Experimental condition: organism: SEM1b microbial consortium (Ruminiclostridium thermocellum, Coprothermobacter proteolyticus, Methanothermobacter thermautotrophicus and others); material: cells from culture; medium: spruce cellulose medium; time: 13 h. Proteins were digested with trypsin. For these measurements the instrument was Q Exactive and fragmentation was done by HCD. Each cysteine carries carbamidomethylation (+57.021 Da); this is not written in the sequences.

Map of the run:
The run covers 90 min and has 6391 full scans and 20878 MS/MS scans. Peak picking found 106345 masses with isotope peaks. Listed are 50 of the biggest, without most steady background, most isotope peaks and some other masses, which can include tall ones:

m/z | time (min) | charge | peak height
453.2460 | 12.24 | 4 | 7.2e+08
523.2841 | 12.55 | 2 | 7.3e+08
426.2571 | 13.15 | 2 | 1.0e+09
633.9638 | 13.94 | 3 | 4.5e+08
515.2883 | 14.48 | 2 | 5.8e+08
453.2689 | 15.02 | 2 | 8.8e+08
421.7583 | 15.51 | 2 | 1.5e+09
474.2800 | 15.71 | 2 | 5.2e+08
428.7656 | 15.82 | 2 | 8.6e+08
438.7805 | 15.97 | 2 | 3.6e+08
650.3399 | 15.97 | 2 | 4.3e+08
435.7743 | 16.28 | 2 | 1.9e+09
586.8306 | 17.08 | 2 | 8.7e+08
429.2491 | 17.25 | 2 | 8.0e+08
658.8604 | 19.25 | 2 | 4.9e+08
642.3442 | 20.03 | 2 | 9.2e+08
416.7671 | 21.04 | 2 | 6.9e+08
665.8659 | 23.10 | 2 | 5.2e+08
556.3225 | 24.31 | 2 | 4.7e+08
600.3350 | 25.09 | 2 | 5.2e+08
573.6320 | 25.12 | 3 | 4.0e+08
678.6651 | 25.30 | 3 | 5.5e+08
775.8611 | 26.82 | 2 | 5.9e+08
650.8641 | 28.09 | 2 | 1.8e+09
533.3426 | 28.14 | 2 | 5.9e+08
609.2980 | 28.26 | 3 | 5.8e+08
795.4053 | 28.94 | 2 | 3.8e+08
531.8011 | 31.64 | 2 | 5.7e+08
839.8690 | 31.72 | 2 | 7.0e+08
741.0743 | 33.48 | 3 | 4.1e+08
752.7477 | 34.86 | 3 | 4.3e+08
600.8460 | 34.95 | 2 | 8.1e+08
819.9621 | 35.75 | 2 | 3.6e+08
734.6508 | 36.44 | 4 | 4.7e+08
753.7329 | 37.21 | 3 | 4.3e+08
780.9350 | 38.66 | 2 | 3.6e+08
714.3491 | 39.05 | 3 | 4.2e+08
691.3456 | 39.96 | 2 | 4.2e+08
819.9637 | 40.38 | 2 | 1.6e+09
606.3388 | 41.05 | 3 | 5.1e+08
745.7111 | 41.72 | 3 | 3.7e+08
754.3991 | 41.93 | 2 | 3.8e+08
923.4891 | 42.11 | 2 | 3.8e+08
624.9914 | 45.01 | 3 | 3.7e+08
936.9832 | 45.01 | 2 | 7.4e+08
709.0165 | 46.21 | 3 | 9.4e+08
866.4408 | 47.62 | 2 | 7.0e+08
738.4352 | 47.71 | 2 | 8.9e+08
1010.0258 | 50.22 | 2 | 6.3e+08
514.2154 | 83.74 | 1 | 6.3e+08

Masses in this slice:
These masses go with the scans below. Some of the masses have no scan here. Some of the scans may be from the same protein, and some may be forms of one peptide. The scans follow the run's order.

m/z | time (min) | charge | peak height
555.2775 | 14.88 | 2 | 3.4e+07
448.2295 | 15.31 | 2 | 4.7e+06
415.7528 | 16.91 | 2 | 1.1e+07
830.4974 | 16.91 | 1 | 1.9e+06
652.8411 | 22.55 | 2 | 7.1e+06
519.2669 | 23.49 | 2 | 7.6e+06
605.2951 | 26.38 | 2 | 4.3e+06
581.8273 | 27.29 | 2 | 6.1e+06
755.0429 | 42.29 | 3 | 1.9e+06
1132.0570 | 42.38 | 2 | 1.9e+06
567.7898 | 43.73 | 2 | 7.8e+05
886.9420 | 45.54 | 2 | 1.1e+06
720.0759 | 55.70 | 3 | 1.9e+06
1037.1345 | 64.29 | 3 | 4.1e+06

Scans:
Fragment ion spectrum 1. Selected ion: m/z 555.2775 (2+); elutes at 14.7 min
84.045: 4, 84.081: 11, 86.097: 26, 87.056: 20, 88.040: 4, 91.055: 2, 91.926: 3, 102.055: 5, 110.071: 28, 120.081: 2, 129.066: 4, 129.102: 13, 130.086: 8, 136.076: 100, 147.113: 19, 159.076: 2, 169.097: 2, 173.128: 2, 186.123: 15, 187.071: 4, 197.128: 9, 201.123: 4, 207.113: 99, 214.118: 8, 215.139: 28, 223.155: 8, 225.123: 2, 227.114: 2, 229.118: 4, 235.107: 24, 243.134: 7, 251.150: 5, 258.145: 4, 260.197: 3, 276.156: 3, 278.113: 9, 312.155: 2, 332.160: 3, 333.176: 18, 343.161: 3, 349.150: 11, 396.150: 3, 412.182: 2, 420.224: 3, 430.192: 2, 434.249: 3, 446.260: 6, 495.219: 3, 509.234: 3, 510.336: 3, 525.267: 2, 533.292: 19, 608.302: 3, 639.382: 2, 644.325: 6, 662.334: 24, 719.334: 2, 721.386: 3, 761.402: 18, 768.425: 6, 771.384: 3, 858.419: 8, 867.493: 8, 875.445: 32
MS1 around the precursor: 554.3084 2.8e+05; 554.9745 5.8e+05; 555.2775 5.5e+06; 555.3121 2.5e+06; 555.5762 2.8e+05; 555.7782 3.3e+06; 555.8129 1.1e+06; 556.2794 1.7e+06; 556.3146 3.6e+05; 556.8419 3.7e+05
Leading candidate: AYNVESLGEK
Confidence in the match: 99%
Source protein: UDP-N-acetylmuramoyl-tripeptide--D-alanyl-D-alanine ligase (murF, A3DE30, Acetivibrio thermocellus)
Labelled peaks: 147.11 [y1 +K], 276.16 [y2 +E], 333.18 [y3 +G], 446.26 [y4 +L], 533.29 [y5 +S], 662.33 [y6 +E], 761.40 [y7 +V], 875.45 [y8 +N], 235.11 [b2 +AY], 349.15 [b3 +N], 129.10 [y1-H2O], 130.09 [y1-NH3], 258.15 [y2-H2O], 644.33 [y6-H2O], 858.42 [y8-NH3], 207.11 [a2], 159.08 [GE-CO internal], 173.13 [SL-CO internal], 186.12 [NV-CO internal], 187.07 [GE internal], 201.12 [SL internal], 214.12 [NV internal], 229.12 [VE internal], 278.11 [YN internal], 343.16 [NVE internal], 430.19 [NVES internal], 84.05 [immonium E-H2O], 84.08 [immonium K-NH3], 86.10 [immonium L/I], 87.06 [immonium N], 102.06 [immonium E], 136.08 [immonium Y]

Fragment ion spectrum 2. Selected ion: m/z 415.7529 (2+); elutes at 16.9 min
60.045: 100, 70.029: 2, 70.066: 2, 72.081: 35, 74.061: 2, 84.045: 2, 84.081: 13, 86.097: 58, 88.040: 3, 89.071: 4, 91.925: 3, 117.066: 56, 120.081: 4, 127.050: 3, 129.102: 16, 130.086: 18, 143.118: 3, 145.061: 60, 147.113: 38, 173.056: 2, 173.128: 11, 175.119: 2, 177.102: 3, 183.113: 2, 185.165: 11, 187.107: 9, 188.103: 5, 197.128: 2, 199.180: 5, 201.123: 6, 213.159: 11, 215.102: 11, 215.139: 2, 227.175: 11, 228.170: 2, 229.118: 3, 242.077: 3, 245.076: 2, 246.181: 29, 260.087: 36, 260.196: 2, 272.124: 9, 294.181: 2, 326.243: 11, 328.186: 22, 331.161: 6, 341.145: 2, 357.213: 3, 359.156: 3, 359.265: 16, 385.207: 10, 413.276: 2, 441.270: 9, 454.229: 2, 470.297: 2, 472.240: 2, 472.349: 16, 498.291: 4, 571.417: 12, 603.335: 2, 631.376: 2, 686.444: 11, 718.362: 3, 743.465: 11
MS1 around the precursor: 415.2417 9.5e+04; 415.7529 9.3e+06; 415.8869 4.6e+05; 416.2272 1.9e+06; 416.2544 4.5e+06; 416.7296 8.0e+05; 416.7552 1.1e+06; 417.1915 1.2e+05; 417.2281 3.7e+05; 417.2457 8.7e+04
Leading candidate: SGDVLLVK
Confidence in the match: 99%
Source protein: UDP-N-acetylmuramoyl-tripeptide--D-alanyl-D-alanine ligase (murF, A3DE30, Acetivibrio thermocellus)
Labelled peaks: 147.11 [y1 +K], 246.18 [y2 +V], 359.27 [y3 +L], 472.35 [y4 +L], 571.42 [y5 +V], 686.44 [y6 +D], 743.47 [y7 +G], 145.06 [b2 +SG], 260.09 [b3 +D], 359.16 [b4 +V], 472.24 [b5 +L], 129.10 [y1-H2O], 130.09 [y1-NH3], 228.17 [y2-H2O], 127.05 [b2-H2O], 242.08 [b3-H2O], 341.15 [b4-H2O], 454.23 [b5-H2O], 60.05 [a1], 117.07 [a2], 331.16 [a4], 173.06 [GD internal], 185.17 [VL-CO internal], 187.11 [DV-CO internal], 199.18 [LL-CO internal], 213.16 [VL internal], 215.10 [DV internal], 227.18 [LL internal], 272.12 [GDV internal], 326.24 [VLL internal], 328.19 [DVL internal], 385.21 [GDVL internal], 441.27 [DVLL internal], 72.08 [immonium V], 84.08 [immonium K-NH3], 86.10 [immonium L/I], 88.04 [immonium D]

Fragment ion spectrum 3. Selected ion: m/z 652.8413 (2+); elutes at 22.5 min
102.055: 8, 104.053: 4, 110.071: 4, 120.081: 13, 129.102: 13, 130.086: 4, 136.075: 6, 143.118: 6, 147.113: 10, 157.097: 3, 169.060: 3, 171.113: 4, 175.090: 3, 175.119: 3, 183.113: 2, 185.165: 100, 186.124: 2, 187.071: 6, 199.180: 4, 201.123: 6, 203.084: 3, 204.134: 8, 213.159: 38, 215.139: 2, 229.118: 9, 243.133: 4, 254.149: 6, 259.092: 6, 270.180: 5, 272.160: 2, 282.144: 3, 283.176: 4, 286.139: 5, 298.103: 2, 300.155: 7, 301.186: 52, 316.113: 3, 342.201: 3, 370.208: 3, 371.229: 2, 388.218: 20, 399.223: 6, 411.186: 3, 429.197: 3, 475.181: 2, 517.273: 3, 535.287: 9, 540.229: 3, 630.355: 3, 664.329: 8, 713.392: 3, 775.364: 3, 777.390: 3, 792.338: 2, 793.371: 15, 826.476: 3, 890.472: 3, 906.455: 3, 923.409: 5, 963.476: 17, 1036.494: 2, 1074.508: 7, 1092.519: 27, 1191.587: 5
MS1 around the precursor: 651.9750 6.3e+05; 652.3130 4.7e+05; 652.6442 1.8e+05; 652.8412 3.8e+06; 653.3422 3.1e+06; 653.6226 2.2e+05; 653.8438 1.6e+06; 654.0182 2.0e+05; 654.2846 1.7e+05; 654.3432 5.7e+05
Leading candidate: IVEGIEEFSPGK
Confidence in the match: 99%
Source protein: UDP-N-acetylmuramoyl-tripeptide--D-alanyl-D-alanine ligase (murF, A3DE30, Acetivibrio thermocellus)
Labelled peaks: 147.11 [y1 +K], 204.13 [y2 +G], 301.19 [y3 +P], 388.22 [y4 +S], 535.29 [y5 +F], 664.33 [y6 +E], 793.37 [y7 +E], 906.46 [y8 +I], 963.48 [y9 +G], 1092.52 [y10 +E], 1191.59 [y11 +V], 213.16 [b2 +IV], 342.20 [b3 +E], 399.22 [b4 +G], 129.10 [y1-H2O], 130.09 [y1-NH3], 186.12 [y2-H2O], 283.18 [y3-H2O], 370.21 [y4-H2O], 517.27 [y5-H2O], 775.36 [y7-H2O], 1074.51 [y10-H2O], 185.17 [a2], 371.23 [a4], 143.12 [GI-CO internal], 169.06 [EG-H2O internal], 171.11 [GI internal], 187.07 [EG internal], 201.12 [VE-CO internal], 215.14 [IE-CO internal], 229.12 [VE internal], 243.13 [IE internal], 259.09 [EE internal], 282.14 [EGI-H2O internal], 286.14 [VEG internal], 300.16 [EGI internal], 429.20 [EGIE internal], 102.06 [immonium E], 120.08 [immonium F]

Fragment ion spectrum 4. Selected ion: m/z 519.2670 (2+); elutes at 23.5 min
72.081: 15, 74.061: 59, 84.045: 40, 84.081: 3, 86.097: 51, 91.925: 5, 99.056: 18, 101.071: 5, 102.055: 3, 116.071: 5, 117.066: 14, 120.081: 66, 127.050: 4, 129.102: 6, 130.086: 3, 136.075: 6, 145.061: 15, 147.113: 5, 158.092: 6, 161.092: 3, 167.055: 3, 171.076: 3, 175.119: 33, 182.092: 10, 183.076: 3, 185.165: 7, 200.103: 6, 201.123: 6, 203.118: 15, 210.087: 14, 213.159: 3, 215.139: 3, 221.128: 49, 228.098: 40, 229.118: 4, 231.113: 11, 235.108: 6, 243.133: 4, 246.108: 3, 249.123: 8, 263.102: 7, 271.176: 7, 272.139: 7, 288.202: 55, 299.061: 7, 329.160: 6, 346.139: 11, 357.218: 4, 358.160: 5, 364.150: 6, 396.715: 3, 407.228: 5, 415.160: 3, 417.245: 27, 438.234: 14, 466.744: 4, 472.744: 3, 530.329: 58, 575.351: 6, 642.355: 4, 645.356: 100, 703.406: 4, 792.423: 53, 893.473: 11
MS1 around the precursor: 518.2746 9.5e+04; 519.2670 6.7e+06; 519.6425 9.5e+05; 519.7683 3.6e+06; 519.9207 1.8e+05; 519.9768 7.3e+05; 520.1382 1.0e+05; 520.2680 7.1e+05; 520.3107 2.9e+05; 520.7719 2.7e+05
Leading candidate: GSTFDIEIR
Confidence in the match: 99%
Source protein: UDP-N-acetylmuramoyl-tripeptide--D-alanyl-D-alanine ligase (murF, A3DE30, Acetivibrio thermocellus)
Labelled peaks: 175.12 [y1 +R], 288.20 [y2 +I], 417.25 [y3 +E], 530.33 [y4 +I], 645.36 [y5 +D], 792.42 [y6 +F], 396.72 [y6(2+)], 893.47 [y7 +T], 145.06 [b2 +GS], 246.11 [b3 +T], 158.09 [y1-NH3], 271.18 [y2-NH3], 438.23 [y7-H2O(2+)], 127.05 [b2-H2O], 228.10 [b3-H2O], 117.07 [a2], 201.12 [DI-CO internal], 215.14 [IE-CO internal], 221.13 [TF-CO internal], 229.12 [DI internal], 231.11 [TF-H2O internal], 235.11 [FD-CO internal], 243.13 [IE internal], 249.12 [TF internal], 263.10 [FD internal], 346.14 [TFD-H2O internal], 358.16 [DIE internal], 364.15 [TFD internal], 74.06 [immonium T], 84.05 [immonium E-H2O], 86.10 [immonium L/I], 102.06 [immonium E], 120.08 [immonium F]

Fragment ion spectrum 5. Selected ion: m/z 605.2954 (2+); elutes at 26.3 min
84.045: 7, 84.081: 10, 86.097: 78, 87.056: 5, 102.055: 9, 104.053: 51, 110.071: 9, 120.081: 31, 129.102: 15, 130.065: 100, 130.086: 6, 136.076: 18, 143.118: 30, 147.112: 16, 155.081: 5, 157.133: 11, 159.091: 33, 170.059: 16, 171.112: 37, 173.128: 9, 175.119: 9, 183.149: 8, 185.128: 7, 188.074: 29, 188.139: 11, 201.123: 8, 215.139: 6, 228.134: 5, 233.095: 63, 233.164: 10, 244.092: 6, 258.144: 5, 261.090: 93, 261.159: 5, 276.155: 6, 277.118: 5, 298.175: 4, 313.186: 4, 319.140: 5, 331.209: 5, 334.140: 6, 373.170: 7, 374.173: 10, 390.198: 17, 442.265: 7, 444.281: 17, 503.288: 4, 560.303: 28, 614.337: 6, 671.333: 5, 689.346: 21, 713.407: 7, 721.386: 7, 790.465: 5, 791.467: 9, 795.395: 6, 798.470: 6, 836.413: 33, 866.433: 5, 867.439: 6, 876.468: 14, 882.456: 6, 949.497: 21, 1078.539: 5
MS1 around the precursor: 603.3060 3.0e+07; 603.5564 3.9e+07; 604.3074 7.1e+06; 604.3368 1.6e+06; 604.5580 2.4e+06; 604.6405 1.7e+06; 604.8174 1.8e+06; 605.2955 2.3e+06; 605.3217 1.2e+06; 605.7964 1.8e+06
Leading candidate: MEIFEGLNEK
Confidence in the match: 99%
Source protein: UDP-N-acetylmuramoyl-tripeptide--D-alanyl-D-alanine ligase (murF, A3DE30, Acetivibrio thermocellus)
Labelled peaks: 147.11 [y1 +K], 276.16 [y2 +E], 390.20 [y3 +N], 560.30 [y5 +GL], 689.35 [y6 +E], 836.41 [y7 +F], 949.50 [y8 +I], 1078.54 [y9 +E], 261.09 [b2 +ME], 374.17 [b3 +I], 129.10 [y1-H2O], 130.09 [y1-NH3], 258.14 [y2-H2O], 373.17 [y3-NH3], 671.33 [y6-H2O], 233.10 [a2], 143.12 [GL-CO internal], 171.11 [GL internal], 228.13 [LN internal], 233.16 [IF-CO internal], 244.09 [NE internal], 261.16 [IF internal], 277.12 [FE internal], 334.14 [FEG internal], 84.05 [immonium E-H2O], 84.08 [immonium K-NH3], 86.10 [immonium L/I], 87.06 [immonium N], 102.06 [immonium E], 104.05 [immonium M], 120.08 [immonium F]

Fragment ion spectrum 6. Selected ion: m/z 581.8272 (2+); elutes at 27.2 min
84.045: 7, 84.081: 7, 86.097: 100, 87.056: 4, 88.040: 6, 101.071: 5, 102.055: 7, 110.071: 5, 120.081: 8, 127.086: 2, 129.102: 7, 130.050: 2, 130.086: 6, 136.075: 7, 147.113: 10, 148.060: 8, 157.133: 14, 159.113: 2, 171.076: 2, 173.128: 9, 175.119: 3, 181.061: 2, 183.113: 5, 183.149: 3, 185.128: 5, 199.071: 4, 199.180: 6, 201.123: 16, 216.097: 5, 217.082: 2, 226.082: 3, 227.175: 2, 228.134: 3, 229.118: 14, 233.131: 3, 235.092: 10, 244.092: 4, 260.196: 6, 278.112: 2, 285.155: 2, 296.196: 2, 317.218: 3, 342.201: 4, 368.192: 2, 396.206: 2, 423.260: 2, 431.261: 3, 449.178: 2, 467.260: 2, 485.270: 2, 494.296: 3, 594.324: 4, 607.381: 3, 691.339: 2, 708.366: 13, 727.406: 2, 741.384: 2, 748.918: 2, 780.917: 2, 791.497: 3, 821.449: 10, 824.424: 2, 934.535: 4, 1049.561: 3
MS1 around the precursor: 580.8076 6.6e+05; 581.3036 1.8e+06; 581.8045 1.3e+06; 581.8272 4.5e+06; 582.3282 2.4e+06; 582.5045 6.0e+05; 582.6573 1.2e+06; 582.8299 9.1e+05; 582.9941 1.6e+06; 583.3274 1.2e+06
Leading candidate: LDIINYNGLK
Confidence in the match: 99%
Source protein: UDP-N-acetylmuramoyl-tripeptide--D-alanyl-D-alanine ligase (murF, A3DE30, Acetivibrio thermocellus)
Labelled peaks: 147.11 [y1 +K], 260.20 [y2 +L], 317.22 [y3 +G], 431.26 [y4 +N], 594.32 [y5 +Y], 708.37 [y6 +N], 821.45 [y7 +I], 934.54 [y8 +I], 1049.56 [y9 +D], 229.12 [b2 +LD], 342.20 [b3 +I], 129.10 [y1-H2O], 130.09 [y1-NH3], 691.34 [y6-NH3], 201.12 [a2], 199.18 [II-CO internal], 227.18 [II internal], 228.13 [IN internal], 278.11 [NY internal], 285.16 [NGL internal], 449.18 [NYNG internal], 84.08 [immonium K-NH3], 86.10 [immonium L/I], 87.06 [immonium N], 88.04 [immonium D], 136.08 [immonium Y]

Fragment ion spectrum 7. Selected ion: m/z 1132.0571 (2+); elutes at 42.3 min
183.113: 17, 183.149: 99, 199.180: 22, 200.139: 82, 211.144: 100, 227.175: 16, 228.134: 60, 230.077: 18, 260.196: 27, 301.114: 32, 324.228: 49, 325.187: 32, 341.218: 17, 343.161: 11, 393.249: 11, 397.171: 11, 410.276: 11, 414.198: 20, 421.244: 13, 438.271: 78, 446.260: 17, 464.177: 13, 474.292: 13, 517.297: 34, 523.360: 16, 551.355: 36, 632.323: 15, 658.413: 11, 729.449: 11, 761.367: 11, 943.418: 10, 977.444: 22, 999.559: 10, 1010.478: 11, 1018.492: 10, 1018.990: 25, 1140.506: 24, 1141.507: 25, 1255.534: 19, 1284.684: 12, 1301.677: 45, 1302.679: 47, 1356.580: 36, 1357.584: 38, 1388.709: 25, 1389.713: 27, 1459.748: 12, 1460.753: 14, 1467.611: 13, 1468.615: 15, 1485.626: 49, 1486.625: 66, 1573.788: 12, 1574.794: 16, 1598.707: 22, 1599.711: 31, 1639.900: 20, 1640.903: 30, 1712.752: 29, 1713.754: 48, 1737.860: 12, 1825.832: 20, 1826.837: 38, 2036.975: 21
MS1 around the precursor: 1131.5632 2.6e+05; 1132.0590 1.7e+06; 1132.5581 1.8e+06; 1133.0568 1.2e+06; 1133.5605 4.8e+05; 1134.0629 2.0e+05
Leading candidate: IINDAYNASPQSMEAAIDVLK
Confidence in the match: 90%
Source protein: UDP-N-acetylmuramoyl-tripeptide--D-alanyl-D-alanine ligase (murF, A3DE30, Acetivibrio thermocellus)
Labelled peaks: 260.20 [y2 +LK], 474.29 [y4 +DV], 658.41 [y6 +AI], 729.45 [y7 +A], 1301.68 [y12], 1388.71 [y13 +S], 1459.75 [y14 +A], 1573.79 [y15 +N], 2036.98 [y19], 1018.99 [y19(2+)], 227.18 [b2 +II], 341.22 [b3 +N], 1010.48 [y19-NH3(2+)], 199.18 [a2], 1302.68 [y12 isotope], 1389.71 [y13 isotope], 1460.75 [y14 isotope], 1574.79 [y15 isotope]

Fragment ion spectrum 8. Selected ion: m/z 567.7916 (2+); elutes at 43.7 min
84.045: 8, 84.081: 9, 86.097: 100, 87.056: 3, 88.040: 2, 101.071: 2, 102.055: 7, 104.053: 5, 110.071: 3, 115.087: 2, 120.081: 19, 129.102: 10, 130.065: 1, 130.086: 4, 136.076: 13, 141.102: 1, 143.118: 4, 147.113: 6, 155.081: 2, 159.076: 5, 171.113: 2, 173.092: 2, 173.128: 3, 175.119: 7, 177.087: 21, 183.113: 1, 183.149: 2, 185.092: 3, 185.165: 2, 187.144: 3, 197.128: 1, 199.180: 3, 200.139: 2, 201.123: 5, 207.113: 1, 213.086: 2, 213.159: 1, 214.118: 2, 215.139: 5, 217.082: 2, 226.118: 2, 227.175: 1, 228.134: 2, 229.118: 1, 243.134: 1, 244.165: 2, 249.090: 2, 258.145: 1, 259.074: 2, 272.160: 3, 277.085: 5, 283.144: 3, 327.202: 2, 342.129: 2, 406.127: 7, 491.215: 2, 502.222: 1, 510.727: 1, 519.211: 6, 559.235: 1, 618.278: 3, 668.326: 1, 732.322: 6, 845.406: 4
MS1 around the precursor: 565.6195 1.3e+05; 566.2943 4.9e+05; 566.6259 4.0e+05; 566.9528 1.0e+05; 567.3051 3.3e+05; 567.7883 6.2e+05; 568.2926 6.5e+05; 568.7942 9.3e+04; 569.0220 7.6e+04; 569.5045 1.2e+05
Leading candidate: M(ox)EEIVNILTG
Confidence in the match: 85%
Source protein: UDP-N-acetylmuramoyl-tripeptide--D-alanyl-D-alanine ligase (murF, A3DE30, Acetivibrio thermocellus)
Labelled peaks: 177.09 [y2 +TG], 277.09 [b2 +M(ox)E], 406.13 [b3 +E], 519.21 [b4 +I], 618.28 [b5 +V], 732.32 [b6 +N], 845.41 [b7 +I], 159.08 [y2-H2O], 272.16 [y3-H2O], 213.09 [b2-CH4SO], 259.07 [b2-H2O], 342.13 [b3-CH4SO], 668.33 [b6-CH4SO], 249.09 [a2], 491.22 [a4], 185.17 [IV-CO internal], 187.14 [LT-CO internal], 197.13 [LT-H2O internal], 199.18 [IL-CO internal], 200.14 [NI-CO internal], 213.16 [IV internal], 214.12 [VN internal], 215.14 [LT internal], 227.18 [IL internal], 228.13 [NI internal], 243.13 [EI internal], 327.20 [IVN internal], 84.05 [immonium E-H2O], 86.10 [immonium L/I], 87.06 [immonium N], 102.06 [immonium E], 104.05 [immonium M]

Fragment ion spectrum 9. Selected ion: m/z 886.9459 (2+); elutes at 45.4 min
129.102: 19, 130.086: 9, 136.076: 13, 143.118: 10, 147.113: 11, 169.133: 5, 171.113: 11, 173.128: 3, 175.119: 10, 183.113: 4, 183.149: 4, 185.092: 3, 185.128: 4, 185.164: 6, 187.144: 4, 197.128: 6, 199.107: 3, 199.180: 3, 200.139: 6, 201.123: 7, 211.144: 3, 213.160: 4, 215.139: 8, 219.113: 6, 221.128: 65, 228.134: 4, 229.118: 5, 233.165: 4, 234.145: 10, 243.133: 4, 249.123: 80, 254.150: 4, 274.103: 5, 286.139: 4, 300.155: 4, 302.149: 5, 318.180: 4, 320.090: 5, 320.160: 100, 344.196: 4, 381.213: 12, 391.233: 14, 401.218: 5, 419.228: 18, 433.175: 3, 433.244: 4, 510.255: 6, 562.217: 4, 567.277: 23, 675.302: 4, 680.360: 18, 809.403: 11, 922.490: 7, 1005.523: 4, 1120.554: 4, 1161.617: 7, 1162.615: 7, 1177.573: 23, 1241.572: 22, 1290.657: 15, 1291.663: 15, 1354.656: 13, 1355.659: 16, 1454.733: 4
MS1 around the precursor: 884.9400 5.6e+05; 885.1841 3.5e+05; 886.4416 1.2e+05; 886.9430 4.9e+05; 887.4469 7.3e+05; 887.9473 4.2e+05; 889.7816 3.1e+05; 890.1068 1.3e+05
Leading candidate: TFAVLGDM(ox)LELGEFSK
Confidence in the match: 99%
Source protein: UDP-N-acetylmuramoyl-tripeptide--D-alanyl-D-alanine ligase (murF, A3DE30, Acetivibrio thermocellus)
Labelled peaks: 147.11 [y1 +K], 234.15 [y2 +S], 381.21 [y3 +F], 510.26 [y4 +E], 567.28 [y5 +G], 680.36 [y6 +L], 809.40 [y7 +E], 922.49 [y8 +L], 1241.57 [y11 +GDM(ox)], 1354.66 [y12 +L], 249.12 [b2 +TF], 320.16 [b3 +A], 419.23 [b4 +V], 129.10 [y1-H2O], 130.09 [y1-NH3], 1005.52 [y9-CH4SO], 1120.55 [y10-CH4SO], 1177.57 [y11-CH4SO], 1290.66 [y12-CH4SO], 302.15 [b3-H2O], 401.22 [b4-H2O], 221.13 [a2], 391.23 [a4], 143.12 [AV-CO internal], 171.11 [AV internal], 185.16 [VL-CO internal], 213.16 [VL internal], 215.14 [LE-CO internal], 219.11 [FA internal], 243.13 [LE internal], 286.14 [LGD internal], 300.16 [ELG internal], 318.18 [FAV internal], 320.09 [GDM(ox) internal], 433.18 [LGDM(ox) internal], 1291.66 [y12-CH4SO isotope], 1355.66 [y12 isotope]

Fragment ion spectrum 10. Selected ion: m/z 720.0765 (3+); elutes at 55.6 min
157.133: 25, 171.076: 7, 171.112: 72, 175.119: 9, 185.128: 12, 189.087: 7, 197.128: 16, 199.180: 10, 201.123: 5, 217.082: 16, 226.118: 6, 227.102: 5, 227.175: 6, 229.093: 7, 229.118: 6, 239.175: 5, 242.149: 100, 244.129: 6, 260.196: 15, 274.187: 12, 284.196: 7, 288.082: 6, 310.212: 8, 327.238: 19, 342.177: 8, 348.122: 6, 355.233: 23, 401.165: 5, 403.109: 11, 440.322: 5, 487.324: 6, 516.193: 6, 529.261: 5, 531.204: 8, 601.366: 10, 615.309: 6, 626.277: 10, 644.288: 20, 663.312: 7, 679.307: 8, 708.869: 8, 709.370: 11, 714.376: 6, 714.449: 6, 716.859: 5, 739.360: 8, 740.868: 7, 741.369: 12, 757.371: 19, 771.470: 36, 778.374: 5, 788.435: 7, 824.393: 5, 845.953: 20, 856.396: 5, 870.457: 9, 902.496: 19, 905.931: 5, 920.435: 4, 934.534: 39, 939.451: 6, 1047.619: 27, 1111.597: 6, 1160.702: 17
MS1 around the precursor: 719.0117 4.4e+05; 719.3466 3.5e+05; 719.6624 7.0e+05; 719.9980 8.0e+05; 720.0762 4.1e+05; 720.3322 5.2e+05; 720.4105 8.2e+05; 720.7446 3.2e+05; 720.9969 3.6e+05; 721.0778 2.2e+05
Leading candidate: GLAILN(deam)GDDKLLYGLNNLLK
Confidence in the match: 98%
Source protein: UDP-N-acetylmuramoyl-tripeptide--D-alanyl-D-alanine ligase (murF, A3DE30, Acetivibrio thermocellus)
Labelled peaks: 260.20 [y2 +LK], 487.32 [y4 +NL], 601.37 [y5 +N], 714.45 [y6 +L], 771.47 [y7 +G], 934.53 [y8 +Y], 1047.62 [y9 +L], 1160.70 [y10 +L], 788.44 [y14(2+)], 845.95 [y15(2+) +N(deam)], 902.50 [y16(2+) +L], 171.11 [b2 +GL], 242.15 [b3 +A], 355.23 [b4 +I], 1111.60 [b11], 714.38 [b14-NH3(2+)], 327.24 [a4], 157.13 [LA-CO internal], 185.13 [LA internal], 199.18 [IL-CO internal], 201.12 [LN(deam)-CO internal], 227.18 [IL internal], 229.09 [NN internal], 229.12 [LN(deam) internal], 244.13 [DK internal], 288.08 [N(deam)GD internal], 342.18 [LNN internal], 401.17 [LN(deam)GD internal], 403.11 [N(deam)GDD internal]

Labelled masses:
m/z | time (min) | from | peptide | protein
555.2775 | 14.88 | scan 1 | AYNVESLGEK | murF
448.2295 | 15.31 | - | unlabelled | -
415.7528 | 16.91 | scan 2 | SGDVLLVK | murF
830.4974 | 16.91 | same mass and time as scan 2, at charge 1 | SGDVLLVK | murF
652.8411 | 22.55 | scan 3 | IVEGIEEFSPGK | murF
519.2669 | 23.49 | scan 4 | GSTFDIEIR | murF
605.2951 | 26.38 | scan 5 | MEIFEGLNEK | murF
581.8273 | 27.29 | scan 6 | LDIINYNGLK | murF
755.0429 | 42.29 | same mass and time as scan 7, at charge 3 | IINDAYNASPQSMEAAIDVLK | murF
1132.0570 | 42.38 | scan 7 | IINDAYNASPQSMEAAIDVLK | murF
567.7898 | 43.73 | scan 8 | M(ox)EEIVNILTG | murF
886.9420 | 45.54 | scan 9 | TFAVLGDM(ox)LELGEFSK | murF
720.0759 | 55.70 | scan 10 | GLAILN(deam)GDDKLLYGLNNLLK | murF
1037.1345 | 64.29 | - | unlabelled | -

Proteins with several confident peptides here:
- Scans 1, 2, 3, 4, 5, 6, 7, 8, 9 and 10: 10 peptides of UDP-N-acetylmuramoyl-tripeptide--D-alanyl-D-alanine ligase (murF, A3DE30, Acetivibrio thermocellus). These scans cover residues 207-236, 252-270, 306-317, 320-350, 358-373, 434-441 and 448-457 of its 457 residues.